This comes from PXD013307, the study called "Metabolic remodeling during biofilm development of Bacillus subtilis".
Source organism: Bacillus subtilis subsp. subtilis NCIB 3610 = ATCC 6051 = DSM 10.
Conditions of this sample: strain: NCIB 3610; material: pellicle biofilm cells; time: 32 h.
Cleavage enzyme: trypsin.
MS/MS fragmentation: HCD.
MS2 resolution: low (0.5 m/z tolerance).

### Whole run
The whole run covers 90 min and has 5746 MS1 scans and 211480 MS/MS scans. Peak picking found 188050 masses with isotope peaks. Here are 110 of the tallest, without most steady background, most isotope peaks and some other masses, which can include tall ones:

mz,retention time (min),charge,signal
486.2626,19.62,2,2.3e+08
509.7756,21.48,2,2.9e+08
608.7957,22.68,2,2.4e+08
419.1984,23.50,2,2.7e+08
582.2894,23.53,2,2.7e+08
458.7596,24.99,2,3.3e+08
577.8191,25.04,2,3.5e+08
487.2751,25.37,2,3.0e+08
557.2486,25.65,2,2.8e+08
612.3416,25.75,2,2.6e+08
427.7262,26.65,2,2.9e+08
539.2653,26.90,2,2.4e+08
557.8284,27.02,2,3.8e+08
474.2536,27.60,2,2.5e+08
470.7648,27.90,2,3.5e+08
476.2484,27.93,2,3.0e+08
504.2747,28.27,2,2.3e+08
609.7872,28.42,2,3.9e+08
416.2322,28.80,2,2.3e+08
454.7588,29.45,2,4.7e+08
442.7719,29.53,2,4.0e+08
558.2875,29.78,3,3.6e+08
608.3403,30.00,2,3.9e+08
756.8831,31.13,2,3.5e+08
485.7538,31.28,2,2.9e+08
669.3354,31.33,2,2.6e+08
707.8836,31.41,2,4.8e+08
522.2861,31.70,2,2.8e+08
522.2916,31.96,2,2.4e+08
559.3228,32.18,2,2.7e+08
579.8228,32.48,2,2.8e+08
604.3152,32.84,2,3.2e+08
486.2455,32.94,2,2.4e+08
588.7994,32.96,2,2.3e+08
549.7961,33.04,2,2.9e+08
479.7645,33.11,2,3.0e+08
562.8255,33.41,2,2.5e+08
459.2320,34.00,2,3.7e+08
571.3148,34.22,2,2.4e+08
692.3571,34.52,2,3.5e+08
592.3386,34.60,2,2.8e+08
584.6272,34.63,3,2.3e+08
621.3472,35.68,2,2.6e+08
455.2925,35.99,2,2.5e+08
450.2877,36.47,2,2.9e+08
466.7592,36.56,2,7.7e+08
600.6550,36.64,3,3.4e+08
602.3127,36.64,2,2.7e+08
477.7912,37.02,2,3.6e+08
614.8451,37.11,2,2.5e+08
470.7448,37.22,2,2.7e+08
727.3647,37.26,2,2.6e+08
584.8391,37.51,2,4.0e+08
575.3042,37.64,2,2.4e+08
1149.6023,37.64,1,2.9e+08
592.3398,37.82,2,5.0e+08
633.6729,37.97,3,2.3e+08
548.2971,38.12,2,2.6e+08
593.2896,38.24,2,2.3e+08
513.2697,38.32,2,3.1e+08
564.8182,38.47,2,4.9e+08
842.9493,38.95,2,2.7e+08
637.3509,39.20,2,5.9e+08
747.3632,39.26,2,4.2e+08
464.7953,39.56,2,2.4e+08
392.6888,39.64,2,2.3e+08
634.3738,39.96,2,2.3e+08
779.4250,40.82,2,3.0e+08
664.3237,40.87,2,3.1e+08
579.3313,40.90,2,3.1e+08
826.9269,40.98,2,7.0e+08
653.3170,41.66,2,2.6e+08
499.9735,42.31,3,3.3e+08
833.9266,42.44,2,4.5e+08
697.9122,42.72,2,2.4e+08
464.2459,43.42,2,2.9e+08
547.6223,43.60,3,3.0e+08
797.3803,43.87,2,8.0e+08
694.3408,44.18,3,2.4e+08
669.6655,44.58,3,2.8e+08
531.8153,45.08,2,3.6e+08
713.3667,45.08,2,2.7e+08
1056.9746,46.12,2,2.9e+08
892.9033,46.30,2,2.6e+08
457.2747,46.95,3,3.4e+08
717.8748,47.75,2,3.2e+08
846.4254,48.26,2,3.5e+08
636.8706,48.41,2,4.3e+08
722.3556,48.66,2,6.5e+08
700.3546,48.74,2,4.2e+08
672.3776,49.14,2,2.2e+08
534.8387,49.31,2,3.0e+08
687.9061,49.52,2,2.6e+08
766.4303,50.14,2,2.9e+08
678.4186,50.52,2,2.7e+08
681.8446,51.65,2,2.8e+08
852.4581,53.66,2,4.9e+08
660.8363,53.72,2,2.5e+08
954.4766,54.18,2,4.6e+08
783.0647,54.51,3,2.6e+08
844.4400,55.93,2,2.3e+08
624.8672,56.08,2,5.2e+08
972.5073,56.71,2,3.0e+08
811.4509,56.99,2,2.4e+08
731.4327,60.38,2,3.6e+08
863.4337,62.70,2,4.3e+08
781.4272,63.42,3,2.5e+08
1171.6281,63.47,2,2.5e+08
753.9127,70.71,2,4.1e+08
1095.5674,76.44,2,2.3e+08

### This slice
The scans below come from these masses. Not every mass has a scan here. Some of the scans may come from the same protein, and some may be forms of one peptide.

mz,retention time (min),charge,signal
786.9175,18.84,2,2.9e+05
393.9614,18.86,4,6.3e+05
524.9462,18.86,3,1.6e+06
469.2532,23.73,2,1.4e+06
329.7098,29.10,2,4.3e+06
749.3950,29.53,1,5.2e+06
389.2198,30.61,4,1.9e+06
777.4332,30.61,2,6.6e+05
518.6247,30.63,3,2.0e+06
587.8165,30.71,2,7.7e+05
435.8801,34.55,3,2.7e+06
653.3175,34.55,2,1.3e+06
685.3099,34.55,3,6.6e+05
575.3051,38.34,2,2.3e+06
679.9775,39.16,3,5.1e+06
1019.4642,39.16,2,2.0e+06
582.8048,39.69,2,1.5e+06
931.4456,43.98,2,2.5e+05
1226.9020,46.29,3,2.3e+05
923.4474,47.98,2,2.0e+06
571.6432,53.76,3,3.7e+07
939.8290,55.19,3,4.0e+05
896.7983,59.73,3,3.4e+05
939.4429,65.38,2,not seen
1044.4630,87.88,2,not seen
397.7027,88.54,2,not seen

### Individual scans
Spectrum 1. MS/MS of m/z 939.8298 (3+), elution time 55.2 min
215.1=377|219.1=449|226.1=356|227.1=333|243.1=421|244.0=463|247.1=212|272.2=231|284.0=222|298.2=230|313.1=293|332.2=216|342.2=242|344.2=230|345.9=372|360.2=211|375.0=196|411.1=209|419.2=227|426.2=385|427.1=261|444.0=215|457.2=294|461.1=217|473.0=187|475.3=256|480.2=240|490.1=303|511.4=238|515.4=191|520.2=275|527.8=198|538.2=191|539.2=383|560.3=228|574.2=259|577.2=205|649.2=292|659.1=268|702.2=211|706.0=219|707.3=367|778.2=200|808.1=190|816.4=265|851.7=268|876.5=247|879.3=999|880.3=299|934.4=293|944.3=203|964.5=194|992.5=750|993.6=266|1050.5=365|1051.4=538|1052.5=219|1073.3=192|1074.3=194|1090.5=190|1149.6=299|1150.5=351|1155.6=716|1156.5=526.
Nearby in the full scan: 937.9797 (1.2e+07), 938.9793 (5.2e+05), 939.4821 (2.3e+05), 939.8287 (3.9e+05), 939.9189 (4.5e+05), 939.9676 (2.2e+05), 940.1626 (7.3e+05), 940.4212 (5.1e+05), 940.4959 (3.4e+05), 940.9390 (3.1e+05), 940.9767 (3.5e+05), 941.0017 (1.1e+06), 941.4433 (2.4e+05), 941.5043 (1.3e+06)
Top hit: KLAILPQSPQAPEGLTVEELC(+57.02)YFGR via the M+1 peak
Probability correct: 60%
Close rivals: another sequence or form - 40%
From: Fe(3+)-citrate import ATP-binding protein YfmF (yfmF, O34510), if the peptide is right
Peak labels: 992.5 = b19-H2O(2+) | 426.2 = b4 or b8(2+) | 539.2 = b5 | 313.1 = b3 | 574.2 = b11(2+) | 702.2 = y5 | 944.3 = y7 | 1073.3 = y8

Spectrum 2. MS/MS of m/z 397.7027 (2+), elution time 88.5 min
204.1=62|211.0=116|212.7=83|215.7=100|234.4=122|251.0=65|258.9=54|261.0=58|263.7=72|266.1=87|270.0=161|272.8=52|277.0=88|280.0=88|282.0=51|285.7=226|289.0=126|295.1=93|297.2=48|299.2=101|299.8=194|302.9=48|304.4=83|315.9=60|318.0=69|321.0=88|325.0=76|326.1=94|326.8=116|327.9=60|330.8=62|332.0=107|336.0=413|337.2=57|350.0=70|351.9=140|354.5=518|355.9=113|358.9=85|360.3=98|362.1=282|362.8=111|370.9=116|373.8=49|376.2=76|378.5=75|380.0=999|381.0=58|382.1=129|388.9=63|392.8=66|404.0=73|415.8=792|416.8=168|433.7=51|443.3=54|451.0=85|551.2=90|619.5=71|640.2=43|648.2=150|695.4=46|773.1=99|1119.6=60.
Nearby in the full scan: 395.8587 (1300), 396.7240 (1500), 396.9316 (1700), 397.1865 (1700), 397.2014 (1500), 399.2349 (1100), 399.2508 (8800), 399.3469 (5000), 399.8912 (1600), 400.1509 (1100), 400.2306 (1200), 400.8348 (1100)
Top hit: no peptide assigned

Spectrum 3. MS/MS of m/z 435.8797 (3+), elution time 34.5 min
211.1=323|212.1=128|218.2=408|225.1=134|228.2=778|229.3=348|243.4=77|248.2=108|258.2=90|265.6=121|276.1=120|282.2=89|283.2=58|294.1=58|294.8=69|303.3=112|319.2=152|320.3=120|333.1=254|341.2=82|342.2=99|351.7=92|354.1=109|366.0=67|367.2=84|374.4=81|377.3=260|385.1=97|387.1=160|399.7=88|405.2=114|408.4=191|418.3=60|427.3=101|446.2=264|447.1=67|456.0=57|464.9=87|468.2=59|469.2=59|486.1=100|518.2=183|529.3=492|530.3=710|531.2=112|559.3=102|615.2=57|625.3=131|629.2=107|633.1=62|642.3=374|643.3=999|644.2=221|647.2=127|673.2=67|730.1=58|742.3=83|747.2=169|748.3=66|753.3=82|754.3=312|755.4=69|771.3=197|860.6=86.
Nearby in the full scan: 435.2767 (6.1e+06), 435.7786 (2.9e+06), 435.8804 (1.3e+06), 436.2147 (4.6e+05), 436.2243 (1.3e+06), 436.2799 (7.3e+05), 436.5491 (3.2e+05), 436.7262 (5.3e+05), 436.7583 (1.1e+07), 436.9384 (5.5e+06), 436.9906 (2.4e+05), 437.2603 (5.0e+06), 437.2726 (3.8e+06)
Top hit: C(+57.02)SHTFNLLDAK
Probability correct: 99%
From: Glycine--tRNA ligase alpha subunit (glyQ, P54380)
Peak labels: 530.3 = y9(2+) | 218.2 = y2 | 446.2 = y4 | 333.1 = y3 | 747.2 = b6 | 248.2 = b2 | 559.3 = y5 | 486.1 = b4 | 385.1 = b3 | 374.4 = b6(2+) | 673.2 = y6 | 447.1 = y4 isotope | 748.3 = b6 isotope | 633.1 = b5 | 468.2 = b4-H2O | 730.1 = b6-NH3 | 615.2 = b5-H2O

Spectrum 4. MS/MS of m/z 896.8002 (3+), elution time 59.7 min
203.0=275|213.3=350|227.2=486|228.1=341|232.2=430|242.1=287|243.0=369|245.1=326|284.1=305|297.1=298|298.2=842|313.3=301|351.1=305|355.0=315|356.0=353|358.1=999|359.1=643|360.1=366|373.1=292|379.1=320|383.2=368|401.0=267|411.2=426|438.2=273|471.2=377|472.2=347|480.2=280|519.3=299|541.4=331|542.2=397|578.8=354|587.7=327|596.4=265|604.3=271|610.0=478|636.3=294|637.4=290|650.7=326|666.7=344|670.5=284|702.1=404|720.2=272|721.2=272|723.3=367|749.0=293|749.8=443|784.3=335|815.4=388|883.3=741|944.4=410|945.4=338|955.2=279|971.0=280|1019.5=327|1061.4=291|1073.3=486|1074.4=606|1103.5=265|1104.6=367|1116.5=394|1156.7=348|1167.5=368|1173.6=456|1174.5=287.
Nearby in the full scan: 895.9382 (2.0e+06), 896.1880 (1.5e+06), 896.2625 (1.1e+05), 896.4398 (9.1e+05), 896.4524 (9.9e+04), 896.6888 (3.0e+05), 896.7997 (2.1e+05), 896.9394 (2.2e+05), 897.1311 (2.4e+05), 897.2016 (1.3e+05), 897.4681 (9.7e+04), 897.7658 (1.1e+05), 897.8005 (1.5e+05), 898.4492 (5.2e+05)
Top hit: LAILPQSPQAPEGLTVEELC(+57.02)YFGR
Probability correct: 99%
From: Fe(3+)-citrate import ATP-binding protein YfmF (yfmF, O34510)
Peak labels: 298.2 = b3 | 1074.4 = b20(2+) | 1073.3 = y8 | 232.2 = y2 | 411.2 = b4 | 944.4 = y7 | 702.1 = y5 | 542.2 = y4 | 1116.5 = b11 | 815.4 = y6 | 723.3 = b7 | 1019.5 = b10 | 379.1 = y3 | 636.3 = b6

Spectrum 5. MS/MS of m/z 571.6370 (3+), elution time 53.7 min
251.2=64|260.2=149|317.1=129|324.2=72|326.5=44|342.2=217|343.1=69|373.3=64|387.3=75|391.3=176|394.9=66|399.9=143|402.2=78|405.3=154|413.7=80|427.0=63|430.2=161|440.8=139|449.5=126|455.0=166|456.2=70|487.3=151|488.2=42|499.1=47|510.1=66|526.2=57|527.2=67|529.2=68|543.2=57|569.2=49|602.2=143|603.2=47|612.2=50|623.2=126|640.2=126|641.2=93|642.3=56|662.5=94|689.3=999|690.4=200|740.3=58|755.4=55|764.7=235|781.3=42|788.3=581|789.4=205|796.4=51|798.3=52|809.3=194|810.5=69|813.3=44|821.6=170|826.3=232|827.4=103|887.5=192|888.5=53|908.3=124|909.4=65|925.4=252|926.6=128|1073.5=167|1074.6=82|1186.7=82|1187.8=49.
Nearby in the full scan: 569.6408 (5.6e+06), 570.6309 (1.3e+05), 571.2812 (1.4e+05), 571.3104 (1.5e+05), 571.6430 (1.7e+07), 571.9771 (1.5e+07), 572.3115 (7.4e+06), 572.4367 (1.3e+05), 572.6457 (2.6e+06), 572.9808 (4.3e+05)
Top hit: no confident match

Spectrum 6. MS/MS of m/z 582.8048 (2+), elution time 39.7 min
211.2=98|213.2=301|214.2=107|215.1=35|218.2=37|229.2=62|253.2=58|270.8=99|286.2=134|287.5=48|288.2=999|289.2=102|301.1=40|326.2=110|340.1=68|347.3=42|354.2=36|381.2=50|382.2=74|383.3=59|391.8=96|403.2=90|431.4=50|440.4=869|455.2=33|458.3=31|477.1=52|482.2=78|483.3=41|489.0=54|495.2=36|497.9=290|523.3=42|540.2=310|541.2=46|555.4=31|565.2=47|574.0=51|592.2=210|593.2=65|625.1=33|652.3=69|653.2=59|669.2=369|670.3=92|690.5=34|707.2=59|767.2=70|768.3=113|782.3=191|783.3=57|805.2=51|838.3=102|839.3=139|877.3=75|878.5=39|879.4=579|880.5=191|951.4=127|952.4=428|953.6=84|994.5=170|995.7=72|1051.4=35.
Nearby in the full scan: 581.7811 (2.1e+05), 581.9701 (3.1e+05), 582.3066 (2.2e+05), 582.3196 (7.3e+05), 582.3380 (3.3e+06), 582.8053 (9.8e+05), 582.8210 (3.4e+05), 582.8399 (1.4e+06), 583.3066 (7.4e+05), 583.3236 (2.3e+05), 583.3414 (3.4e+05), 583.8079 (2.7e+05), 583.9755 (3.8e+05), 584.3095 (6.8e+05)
Top hit: GIDPLEHDIR
Probability correct: 99%
From: Glycine--tRNA ligase alpha subunit (glyQ, P54380)
Peak labels: 288.2 = y2 | 440.4 = y7(2+) | 879.4 = y7 | 669.2 = y5 | 540.2 = y4 | 497.9 = y8(2+) | 880.5 = y7 isotope | 782.3 = y6 | 994.5 = y8 | 286.2 = b3 | 326.2 = y5-H2O(2+) | 391.8 = y6(2+) | 670.3 = y5 isotope | 403.2 = y3 | 877.3 = b8 | 995.7 = y8 isotope | 652.3 = y5-NH3 | 783.3 = y6 isotope | 541.2 = y4 isotope | 523.3 = y4-NH3 | 625.1 = b6

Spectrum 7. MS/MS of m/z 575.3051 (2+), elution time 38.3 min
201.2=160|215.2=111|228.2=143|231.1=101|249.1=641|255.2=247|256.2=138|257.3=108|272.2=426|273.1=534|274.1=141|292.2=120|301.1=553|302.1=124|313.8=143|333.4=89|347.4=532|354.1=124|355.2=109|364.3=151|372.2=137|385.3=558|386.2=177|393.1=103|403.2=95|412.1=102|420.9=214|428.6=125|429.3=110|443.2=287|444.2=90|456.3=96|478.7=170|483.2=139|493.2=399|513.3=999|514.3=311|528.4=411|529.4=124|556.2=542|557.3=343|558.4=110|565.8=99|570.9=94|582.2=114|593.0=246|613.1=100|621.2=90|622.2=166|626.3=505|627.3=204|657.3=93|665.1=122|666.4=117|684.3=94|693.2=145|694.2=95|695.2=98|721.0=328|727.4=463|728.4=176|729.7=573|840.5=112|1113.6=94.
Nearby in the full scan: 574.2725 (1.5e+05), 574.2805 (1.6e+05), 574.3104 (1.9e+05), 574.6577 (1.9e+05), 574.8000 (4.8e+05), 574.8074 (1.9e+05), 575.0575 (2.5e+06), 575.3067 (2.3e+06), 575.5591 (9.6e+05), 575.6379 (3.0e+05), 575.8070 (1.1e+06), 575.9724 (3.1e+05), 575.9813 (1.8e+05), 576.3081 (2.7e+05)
Top hit: GTNRQDIFAK
Probability correct: 35%
Close rivals: another sequence or form - 65%
From: Uncharacterized protein (B4122_4571, A0AAP1E4U8), if the peptide is right
Peak labels: 273.1 = b3 | 255.2 = b3-H2O | 201.2 = y2-NH3 | 429.3 = b4 | 412.1 = b4-NH3

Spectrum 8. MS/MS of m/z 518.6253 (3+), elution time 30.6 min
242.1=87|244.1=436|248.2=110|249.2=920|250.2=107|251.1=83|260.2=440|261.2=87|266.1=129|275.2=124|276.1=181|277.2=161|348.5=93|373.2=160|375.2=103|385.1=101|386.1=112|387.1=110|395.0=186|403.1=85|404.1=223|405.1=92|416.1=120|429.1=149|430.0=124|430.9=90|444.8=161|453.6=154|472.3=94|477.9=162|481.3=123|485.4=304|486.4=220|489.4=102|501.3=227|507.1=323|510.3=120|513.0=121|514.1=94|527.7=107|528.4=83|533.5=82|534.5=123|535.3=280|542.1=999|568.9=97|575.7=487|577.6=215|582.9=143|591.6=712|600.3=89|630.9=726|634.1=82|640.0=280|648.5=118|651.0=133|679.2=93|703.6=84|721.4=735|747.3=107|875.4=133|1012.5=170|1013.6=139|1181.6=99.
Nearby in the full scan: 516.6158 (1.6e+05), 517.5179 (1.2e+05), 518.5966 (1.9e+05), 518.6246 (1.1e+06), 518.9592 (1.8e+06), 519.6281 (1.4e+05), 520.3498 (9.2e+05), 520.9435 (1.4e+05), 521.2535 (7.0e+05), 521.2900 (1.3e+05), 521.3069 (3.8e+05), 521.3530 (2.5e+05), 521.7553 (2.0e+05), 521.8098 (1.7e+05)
Top hit: LYQHHQFQVIIK
Probability correct: 99%
From: Glycine--tRNA ligase alpha subunit (glyQ, P54380)
Peak labels: 542.1 = b4 or b8(2+) | 249.2 = a2 | 721.4 = y11(2+) | 591.6 = b9(2+) | 575.7 = y9(2+) | 260.2 = y2 | 507.1 = y8(2+) | 404.1 = b6(2+) | 1012.5 = y8 | 477.9 = b7(2+) | 373.2 = y3 | 1013.6 = y8 isotope | 875.4 = y7 | 747.3 = y6 | 1181.6 = b9 | 472.3 = y4 | 679.2 = b5 | 600.3 = y5 | 242.1 = y2-H2O

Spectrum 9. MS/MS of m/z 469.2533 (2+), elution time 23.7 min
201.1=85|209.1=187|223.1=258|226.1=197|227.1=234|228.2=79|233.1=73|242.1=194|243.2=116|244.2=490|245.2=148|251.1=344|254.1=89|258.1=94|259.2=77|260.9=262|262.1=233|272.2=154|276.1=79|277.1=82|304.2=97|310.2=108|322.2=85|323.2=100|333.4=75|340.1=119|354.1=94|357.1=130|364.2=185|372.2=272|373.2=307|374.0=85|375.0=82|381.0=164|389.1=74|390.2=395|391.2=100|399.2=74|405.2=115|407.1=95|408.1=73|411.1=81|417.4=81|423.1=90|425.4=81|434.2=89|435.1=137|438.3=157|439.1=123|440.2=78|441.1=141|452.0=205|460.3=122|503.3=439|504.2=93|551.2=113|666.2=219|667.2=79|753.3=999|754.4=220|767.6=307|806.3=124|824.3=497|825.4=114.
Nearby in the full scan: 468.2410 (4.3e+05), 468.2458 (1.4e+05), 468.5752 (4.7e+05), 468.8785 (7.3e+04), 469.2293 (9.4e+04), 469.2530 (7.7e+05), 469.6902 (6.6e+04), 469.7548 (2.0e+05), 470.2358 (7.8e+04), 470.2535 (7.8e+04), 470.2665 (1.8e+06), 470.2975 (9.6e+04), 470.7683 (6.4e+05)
Top hit: LASYIQDK
Probability correct: 99%
From: Glycine--tRNA ligase alpha subunit (glyQ, P54380)
Peak labels: 753.3 = y6 | 824.3 = y7 | 244.2 = a3 | 503.3 = y4 | 390.2 = y3 | 373.2 = y3-NH3 | 372.2 = y3-H2O | 262.1 = y2 | 754.4 = y6 isotope | 666.2 = y5 | 272.2 = b3 | 435.1 = b4 | 460.3 = precursor-H2O(2+) | 825.4 = y7 isotope | 391.2 = y3 isotope | 504.2 = y4 isotope | 254.1 = b3-H2O | 374.0 = y3-NH3 isotope | 667.2 = y5 isotope

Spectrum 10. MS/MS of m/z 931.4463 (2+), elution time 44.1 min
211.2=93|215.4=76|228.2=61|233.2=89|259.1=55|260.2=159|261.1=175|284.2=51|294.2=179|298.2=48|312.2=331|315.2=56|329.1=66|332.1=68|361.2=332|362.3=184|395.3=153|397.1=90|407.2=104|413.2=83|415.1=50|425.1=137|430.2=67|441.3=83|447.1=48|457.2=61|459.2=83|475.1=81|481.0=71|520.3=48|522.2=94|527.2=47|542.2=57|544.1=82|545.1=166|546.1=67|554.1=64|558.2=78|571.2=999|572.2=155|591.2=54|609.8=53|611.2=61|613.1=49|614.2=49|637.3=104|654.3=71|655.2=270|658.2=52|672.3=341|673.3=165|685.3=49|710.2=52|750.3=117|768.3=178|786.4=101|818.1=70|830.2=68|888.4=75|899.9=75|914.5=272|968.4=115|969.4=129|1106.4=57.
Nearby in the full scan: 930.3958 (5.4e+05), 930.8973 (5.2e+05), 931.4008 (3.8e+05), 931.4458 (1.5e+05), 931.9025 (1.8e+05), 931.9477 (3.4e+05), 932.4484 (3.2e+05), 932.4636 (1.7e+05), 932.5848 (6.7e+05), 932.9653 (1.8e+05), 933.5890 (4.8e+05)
Top hit: (-17.03)-QM(+15.99)DNGLVHPAYDYVLK
Probability correct: 90%
From: Glycine--tRNA ligase alpha subunit (glyQ, P54380)
Peak labels: 545.1 = b5 | 260.2 = y2 | 968.4 = y8 | 637.3 = y5 | 522.2 = y4 | 546.1 = b5 isotope | 259.1 = b2 | 658.2 = b6 | 527.2 = b5-H2O

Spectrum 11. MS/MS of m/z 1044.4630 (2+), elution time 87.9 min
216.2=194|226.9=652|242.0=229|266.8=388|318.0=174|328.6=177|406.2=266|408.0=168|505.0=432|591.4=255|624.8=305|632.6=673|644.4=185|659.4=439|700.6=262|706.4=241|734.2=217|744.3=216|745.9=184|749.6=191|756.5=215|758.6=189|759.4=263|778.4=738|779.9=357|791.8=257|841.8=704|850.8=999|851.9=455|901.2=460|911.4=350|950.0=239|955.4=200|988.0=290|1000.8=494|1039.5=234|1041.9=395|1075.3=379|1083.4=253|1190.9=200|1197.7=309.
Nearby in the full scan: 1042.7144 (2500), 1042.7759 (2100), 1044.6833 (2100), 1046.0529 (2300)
Top hit: not identified

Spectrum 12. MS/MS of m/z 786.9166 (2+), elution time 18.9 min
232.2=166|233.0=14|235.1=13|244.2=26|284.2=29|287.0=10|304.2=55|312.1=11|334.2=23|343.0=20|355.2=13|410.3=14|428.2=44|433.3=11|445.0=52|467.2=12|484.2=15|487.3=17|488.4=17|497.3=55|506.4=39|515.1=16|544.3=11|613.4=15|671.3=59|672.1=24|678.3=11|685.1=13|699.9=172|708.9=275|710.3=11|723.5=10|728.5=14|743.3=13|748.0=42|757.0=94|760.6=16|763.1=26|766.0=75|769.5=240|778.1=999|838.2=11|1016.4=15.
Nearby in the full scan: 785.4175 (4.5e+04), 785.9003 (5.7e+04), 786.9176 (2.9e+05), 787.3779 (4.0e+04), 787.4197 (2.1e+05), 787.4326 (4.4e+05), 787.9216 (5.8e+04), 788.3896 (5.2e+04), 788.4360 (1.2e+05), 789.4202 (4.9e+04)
Top hit: VAYVEPSRRPADGR
Probability correct: 99%
From: Glycine--tRNA ligase alpha subunit (glyQ, P54380)
Peak labels: 778.1 = precursor-H2O(2+) | 699.9 = b13(2+) | 232.2 = y2 | 671.3 = y6 | 506.4 = y9(2+) | 672.1 = y6 isotope | 334.2 = b3

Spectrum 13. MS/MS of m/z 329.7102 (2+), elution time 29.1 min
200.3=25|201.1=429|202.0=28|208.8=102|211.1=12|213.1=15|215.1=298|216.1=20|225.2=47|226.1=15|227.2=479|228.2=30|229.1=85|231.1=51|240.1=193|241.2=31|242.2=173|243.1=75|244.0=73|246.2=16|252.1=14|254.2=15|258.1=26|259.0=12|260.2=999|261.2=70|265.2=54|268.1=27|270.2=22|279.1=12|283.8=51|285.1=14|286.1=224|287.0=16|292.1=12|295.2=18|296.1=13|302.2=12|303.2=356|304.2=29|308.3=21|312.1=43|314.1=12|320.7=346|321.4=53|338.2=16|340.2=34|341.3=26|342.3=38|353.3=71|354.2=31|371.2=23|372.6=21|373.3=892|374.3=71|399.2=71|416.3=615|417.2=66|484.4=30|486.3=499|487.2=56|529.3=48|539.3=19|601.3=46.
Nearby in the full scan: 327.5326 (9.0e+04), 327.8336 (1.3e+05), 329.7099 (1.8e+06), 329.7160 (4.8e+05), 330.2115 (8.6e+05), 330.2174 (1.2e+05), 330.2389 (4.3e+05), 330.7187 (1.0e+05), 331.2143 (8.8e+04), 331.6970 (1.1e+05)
Top hit: ITALIGA
Probability correct: 60%
Close rivals: LTALLGA - 10%; another sequence or form - 30%
Leucine and isoleucine cannot be told apart here.
From: Fe(3+)-citrate import ATP-binding protein YfmF (yfmF, O34510) (or a close relative), if the peptide is right
Peak labels under the best match: 260.2 = y3 | 373.3 = y4 | 320.7 = precursor-H2O(2+) | 215.1 = b2 | 286.1 = b3 | 242.2 = y3-H2O | 399.2 = b4 | 374.3 = y4 isotope | 484.4 = a5 | 268.1 = b3-H2O

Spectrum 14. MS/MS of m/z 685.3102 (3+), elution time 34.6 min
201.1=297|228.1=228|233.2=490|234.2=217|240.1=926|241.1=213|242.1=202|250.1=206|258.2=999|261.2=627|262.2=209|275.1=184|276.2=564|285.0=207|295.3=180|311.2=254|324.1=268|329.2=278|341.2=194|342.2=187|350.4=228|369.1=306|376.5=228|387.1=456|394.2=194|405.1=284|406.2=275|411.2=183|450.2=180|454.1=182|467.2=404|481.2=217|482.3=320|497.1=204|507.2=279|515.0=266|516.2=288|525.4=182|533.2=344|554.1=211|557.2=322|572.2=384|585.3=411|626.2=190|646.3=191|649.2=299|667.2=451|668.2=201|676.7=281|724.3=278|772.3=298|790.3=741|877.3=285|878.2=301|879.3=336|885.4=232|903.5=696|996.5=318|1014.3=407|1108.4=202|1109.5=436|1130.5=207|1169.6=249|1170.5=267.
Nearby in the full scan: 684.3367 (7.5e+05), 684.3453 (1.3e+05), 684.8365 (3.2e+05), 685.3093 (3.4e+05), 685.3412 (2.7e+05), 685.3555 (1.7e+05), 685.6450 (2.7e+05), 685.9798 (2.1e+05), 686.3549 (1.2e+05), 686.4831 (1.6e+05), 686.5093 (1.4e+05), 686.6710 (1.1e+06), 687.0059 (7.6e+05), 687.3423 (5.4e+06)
Top hit: HWSSQGC(+57.02)VLM(+15.99)QAYDVEK
Probability correct: 95%
From: Glycine--tRNA ligase alpha subunit (glyQ, P54380)
Peak labels: 276.2 = y2 | 557.2 = y9(2+) | 724.3 = y6 | 324.1 = b2 | 626.2 = b5 | 411.2 = b3

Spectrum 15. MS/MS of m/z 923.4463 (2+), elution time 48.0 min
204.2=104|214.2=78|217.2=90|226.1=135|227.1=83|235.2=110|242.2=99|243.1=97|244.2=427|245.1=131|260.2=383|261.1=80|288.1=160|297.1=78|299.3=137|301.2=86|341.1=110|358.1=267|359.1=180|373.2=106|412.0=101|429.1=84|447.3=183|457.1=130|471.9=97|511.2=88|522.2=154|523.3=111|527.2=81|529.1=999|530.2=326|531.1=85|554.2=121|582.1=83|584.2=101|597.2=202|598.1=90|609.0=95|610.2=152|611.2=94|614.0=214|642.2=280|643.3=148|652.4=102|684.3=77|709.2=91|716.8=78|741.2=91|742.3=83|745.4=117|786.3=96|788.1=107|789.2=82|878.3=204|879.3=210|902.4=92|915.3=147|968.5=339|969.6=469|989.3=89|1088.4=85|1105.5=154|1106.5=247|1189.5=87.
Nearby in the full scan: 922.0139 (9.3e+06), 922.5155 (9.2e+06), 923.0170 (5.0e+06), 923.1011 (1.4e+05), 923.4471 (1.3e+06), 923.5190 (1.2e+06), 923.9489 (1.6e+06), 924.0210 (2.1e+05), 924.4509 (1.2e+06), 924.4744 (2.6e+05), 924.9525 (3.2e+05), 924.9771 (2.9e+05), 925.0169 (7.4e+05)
Against scan 10, this peptide measures about 16.00 Da lighter. The peaks in common include scan 10's y2, y4 and y8. Shifted by that mass: that scan's b5 to 529.1, b6 to 642.2.
Top hit: (-17.03)-QMDNGLVHPAYDYVLK
Probability correct: 99%
From: Glycine--tRNA ligase alpha subunit (glyQ, P54380)
Peak labels: 529.1 = b5 | 260.2 = y2 | 968.5 = y8 | 530.2 = b5 isotope | 642.2 = b6 | 358.1 = b3 | 878.3 = b8 | 522.2 = y4 | 1105.5 = y9 | 643.3 = b6 isotope | 341.1 = y3-H2O or b3-NH3 | 242.2 = y2-H2O | 741.2 = b7 | 511.2 = b5-H2O

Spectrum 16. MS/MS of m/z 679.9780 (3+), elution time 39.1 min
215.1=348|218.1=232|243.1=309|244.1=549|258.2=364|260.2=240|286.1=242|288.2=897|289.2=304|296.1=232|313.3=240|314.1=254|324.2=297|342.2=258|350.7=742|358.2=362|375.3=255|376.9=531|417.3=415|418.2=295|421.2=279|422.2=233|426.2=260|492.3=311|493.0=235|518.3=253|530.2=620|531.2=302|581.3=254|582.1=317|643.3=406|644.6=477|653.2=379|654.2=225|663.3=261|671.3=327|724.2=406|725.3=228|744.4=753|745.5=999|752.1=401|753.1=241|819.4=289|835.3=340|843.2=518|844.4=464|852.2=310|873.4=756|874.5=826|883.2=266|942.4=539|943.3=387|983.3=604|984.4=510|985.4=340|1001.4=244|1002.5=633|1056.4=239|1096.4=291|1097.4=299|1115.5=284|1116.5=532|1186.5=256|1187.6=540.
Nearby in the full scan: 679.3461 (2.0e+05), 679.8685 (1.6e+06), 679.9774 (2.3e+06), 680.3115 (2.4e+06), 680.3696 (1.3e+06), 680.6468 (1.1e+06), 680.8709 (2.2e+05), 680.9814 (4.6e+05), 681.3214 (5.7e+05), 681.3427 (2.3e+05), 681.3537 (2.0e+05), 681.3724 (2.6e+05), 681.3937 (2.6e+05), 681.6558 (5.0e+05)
Top hit: HWSSQGC(+57.02)VLMQAYDVEK
Probability correct: 99%
From: Glycine--tRNA ligase alpha subunit (glyQ, P54380)
Peak labels: 983.3 = y8 | 942.4 = b8 | 843.2 = b7 | 724.2 = y6 | 943.3 = b8 isotope | 653.2 = y5 | 492.3 = y8(2+) | 852.2 = y7 | 1096.4 = y9 | 342.2 = b6(2+) | 1186.5 = b10 | 375.3 = y3 | 296.1 = a2 | 725.3 = y6 isotope

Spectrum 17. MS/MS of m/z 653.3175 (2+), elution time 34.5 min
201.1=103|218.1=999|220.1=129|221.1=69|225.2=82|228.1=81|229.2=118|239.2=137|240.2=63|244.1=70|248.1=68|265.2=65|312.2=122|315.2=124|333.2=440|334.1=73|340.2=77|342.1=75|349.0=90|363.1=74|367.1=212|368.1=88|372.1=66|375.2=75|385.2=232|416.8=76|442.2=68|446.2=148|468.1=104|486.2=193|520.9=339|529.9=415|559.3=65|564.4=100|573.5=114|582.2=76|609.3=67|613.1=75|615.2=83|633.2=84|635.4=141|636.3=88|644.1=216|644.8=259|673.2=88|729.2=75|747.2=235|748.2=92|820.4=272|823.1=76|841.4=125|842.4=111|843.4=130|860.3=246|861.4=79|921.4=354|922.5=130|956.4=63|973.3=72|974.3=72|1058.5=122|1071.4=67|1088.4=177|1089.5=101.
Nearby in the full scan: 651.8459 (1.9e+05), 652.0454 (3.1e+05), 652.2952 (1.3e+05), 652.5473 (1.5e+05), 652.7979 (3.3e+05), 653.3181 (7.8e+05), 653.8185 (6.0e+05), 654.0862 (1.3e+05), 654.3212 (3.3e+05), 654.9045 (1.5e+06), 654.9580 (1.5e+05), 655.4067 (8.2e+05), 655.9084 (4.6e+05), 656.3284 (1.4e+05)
The same neutral mass as scan 3, at another charge and at about the same time. Recurring here: scan 3's b4, b5, b6, y2, y3, y4, y5 and y9(2+).
Top hit: C(+57.02)SHTFNLLDAK
Probability correct: 99%
From: Glycine--tRNA ligase alpha subunit (glyQ, P54380)
Peak labels: 218.1 = y2 | 333.2 = y3 | 529.9 = y9(2+) | 921.4 = y8 | 520.9 = y9-H2O(2+) | 820.4 = y7 | 860.3 = b7 | 747.2 = b6 | 385.2 = b3 | 644.1 = precursor-H2O(2+) | 367.1 = b3-H2O | 486.2 = b4 | 1088.4 = b9 | 446.2 = y4 | 843.4 = b7-NH3 | 922.5 = y8 isotope | 220.1 = a2 | 315.2 = y3-H2O | 1058.5 = y9 | 573.5 = y10(2+) | 468.1 = b4-H2O | 201.1 = y2-NH3 | 1089.5 = b9 isotope | 748.2 = b6 isotope | 633.2 = b5 | 615.2 = b5-H2O | 861.4 = b7 isotope | 729.2 = b6-H2O | 973.3 = b8 | 248.1 = b2 | 1071.4 = b9-NH3 | 559.3 = y5 | 956.4 = b8-NH3

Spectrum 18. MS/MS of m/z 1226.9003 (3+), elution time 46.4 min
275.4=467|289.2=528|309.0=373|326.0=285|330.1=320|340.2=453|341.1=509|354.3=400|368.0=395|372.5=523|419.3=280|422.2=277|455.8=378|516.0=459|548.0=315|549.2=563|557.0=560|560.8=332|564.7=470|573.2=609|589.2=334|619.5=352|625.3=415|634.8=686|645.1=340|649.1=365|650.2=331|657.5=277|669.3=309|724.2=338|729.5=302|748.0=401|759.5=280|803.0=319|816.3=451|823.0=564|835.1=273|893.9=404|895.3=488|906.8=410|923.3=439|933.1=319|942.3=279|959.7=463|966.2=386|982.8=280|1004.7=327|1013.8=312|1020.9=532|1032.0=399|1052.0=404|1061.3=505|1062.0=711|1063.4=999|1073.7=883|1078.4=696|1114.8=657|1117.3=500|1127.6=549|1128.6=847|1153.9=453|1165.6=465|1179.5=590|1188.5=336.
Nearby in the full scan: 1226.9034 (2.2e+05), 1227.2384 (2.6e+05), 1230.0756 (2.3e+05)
Top hit: not identified

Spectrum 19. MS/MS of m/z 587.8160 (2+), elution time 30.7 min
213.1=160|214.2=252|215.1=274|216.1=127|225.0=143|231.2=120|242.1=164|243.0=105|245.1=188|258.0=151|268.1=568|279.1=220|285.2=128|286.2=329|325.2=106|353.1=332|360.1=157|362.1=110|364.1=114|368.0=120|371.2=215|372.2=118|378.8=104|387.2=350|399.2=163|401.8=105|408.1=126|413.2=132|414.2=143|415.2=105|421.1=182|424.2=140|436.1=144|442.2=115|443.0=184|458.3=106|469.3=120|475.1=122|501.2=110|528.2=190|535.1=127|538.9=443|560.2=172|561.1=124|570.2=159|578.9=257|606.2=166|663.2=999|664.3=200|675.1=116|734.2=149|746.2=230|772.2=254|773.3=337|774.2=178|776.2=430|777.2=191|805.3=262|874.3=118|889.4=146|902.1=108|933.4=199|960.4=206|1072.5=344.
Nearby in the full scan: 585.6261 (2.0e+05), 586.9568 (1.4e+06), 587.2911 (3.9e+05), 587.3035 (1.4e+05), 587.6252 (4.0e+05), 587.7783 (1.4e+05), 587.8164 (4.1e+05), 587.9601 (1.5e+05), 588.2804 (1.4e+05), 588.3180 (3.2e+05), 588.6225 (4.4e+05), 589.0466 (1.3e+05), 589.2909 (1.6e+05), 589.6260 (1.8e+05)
Top hit: ITALIGANGC(+57.02)GK
Probability correct: 99%
From: Fe(3+)-citrate import ATP-binding protein YfmF (yfmF, O34510)
Peak labels: 663.2 = y7 | 268.1 = b3-H2O | 776.2 = y8 | 286.2 = b3 | 215.1 = b2 | 578.9 = precursor-H2O(2+) | 371.2 = a4 | 960.4 = y10 | 664.3 = y7 isotope | 777.2 = y8 isotope | 421.1 = y4 | 606.2 = y6 | 399.2 = b4 | 258.0 = a3 | 889.4 = y9 | 535.1 = y5 | 364.1 = y3

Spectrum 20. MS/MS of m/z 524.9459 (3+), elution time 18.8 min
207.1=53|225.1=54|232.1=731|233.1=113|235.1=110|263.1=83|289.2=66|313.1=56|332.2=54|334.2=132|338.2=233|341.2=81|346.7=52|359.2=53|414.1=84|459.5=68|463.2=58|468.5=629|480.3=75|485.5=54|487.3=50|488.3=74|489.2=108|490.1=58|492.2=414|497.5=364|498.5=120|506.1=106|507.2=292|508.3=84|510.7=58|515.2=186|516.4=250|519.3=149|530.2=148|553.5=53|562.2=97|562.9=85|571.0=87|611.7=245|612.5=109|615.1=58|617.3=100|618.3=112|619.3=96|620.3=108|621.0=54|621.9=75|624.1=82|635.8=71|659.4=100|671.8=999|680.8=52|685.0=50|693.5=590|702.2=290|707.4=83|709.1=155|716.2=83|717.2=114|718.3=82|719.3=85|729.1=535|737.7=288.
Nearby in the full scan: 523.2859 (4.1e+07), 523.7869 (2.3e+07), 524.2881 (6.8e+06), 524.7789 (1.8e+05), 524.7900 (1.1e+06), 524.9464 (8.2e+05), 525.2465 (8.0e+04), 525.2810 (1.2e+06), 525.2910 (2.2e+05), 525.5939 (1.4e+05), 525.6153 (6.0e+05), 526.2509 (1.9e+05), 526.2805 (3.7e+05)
Top hit: VAYVEPSRRPADGR
Probability correct: 99%
From: Glycine--tRNA ligase alpha subunit (glyQ, P54380)
Peak labels: 671.8 = b12(2+) | 232.1 = y2 | 468.5 = y12(3+) | 492.2 = y13(3+) | 702.2 = y12(2+) | 737.7 = y13(2+) | 515.2 = y5 | 530.2 = b9(2+) | 334.2 = b3 | 620.3 = y11(2+) | 659.4 = b6 | 562.2 = b5 | 571.0 = y10(2+) | 414.1 = y7(2+) or y11(3+)

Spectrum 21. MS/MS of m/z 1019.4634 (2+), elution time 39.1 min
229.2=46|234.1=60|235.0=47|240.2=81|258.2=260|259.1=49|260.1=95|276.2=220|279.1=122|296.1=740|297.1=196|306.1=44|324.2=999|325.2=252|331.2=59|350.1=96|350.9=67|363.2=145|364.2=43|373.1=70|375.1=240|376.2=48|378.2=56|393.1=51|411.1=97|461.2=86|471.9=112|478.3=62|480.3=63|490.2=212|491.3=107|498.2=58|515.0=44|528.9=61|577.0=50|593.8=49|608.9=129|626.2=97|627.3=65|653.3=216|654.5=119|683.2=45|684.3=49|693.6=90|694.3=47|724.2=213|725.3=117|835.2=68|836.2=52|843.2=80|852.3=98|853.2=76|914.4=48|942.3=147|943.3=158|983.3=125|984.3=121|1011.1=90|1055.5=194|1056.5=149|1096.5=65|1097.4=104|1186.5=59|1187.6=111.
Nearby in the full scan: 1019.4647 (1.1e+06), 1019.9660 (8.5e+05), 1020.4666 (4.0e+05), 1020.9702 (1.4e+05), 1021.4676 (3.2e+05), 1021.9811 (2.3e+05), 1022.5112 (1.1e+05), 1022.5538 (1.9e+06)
The same neutral mass as scan 16, in a different charge state and at about the same time. Recurring here: that scan's b8, b10, y3, y5, y6, y7, y8 and y9.
Top hit: HWSSQGC(+57.02)VLMQAYDVEK
Probability correct: 99%
From: Glycine--tRNA ligase alpha subunit (glyQ, P54380)
Peak labels: 324.2 = b2 | 296.1 = a2 | 375.1 = y3 | 276.2 = y2 | 653.3 = y5 | 724.2 = y6 | 490.2 = y4 | 1055.5 = b9 | 1056.5 = b9 isotope | 942.3 = b8 | 983.3 = y8 | 654.5 = y5 isotope | 725.3 = y6 isotope | 852.3 = y7 | 626.2 = b5 | 411.1 = b3 | 843.2 = b7 | 1096.5 = y9 | 480.3 = b4-H2O | 1186.5 = b10 | 498.2 = b4 | 393.1 = b3-H2O | 914.4 = a8 | 376.2 = y3 isotope | 683.2 = b6 | 306.1 = b2-H2O

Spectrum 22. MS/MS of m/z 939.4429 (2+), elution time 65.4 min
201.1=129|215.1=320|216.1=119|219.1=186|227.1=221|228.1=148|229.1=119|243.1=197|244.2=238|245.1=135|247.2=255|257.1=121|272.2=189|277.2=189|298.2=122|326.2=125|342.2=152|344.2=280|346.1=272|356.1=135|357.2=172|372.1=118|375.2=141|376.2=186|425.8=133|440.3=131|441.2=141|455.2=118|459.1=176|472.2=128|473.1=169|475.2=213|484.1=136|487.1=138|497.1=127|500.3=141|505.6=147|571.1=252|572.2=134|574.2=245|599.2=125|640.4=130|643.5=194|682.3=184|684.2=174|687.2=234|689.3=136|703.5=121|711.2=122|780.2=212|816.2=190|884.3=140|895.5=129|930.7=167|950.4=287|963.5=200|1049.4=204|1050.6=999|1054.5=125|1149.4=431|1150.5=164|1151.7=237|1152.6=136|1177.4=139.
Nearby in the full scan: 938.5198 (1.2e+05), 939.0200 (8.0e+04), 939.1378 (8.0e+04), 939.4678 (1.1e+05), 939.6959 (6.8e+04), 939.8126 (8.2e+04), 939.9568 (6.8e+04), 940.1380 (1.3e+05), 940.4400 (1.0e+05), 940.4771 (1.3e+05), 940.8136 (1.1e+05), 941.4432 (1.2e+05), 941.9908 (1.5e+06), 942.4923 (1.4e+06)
Top hit: unassigned

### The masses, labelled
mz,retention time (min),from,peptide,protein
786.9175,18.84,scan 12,VAYVEPSRRPADGR,glyQ
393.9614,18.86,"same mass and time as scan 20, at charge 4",VAYVEPSRRPADGR,glyQ
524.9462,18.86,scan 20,VAYVEPSRRPADGR,glyQ
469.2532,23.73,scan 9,LASYIQDK,glyQ
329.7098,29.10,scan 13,ITALIGA (uncertain),"yfmF (or a close relative), if the peptide is right"
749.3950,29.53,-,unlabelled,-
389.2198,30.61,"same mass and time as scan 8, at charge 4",LYQHHQFQVIIK,glyQ
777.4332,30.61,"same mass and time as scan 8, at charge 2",LYQHHQFQVIIK,glyQ
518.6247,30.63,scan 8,LYQHHQFQVIIK,glyQ
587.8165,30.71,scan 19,ITALIGANGC(+57.02)GK,yfmF
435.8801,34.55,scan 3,C(+57.02)SHTFNLLDAK,glyQ
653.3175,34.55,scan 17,C(+57.02)SHTFNLLDAK,glyQ
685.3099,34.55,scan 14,HWSSQGC(+57.02)VLM(+15.99)QAYDVEK,glyQ
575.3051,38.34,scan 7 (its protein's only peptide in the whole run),GTNRQDIFAK (only a guess),"Uncharacterized protein (A0AAP1E4U8), if the peptide is right (rests on one peptide)"
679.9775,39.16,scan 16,HWSSQGC(+57.02)VLMQAYDVEK,glyQ
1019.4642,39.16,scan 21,HWSSQGC(+57.02)VLMQAYDVEK,glyQ
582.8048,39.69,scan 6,GIDPLEHDIR,glyQ
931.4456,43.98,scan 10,(-17.03)-QM(+15.99)DNGLVHPAYDYVLK,glyQ
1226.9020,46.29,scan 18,unlabelled,-
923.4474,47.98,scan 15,(-17.03)-QMDNGLVHPAYDYVLK,glyQ
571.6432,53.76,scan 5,unlabelled,-
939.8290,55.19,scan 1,KLAILPQSPQAPEGLTVEELC(+57.02)YFGR via the M+1 peak (uncertain),"yfmF, if the peptide is right"
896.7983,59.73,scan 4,LAILPQSPQAPEGLTVEELC(+57.02)YFGR,yfmF
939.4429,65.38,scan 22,unlabelled,-
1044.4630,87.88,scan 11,unlabelled,-
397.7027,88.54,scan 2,unlabelled,-

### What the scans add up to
- Scans 3, 6, 8, 9, 10, 12, 14, 15, 16, 17, 20 and 21: 7 peptides of Glycine--tRNA ligase alpha subunit (glyQ, P54380). These scans cover residues 13-29, 50-63, 71-82, 100-109, 164-171 and 223-249 of its 295 residues.
- Scans 4 and 19: 2 peptides of Fe(3+)-citrate import ATP-binding protein YfmF (yfmF, O34510). These scans cover residues 31-42 and 79-102 of its 266 residues. Scans 1 and 13 may belong here too.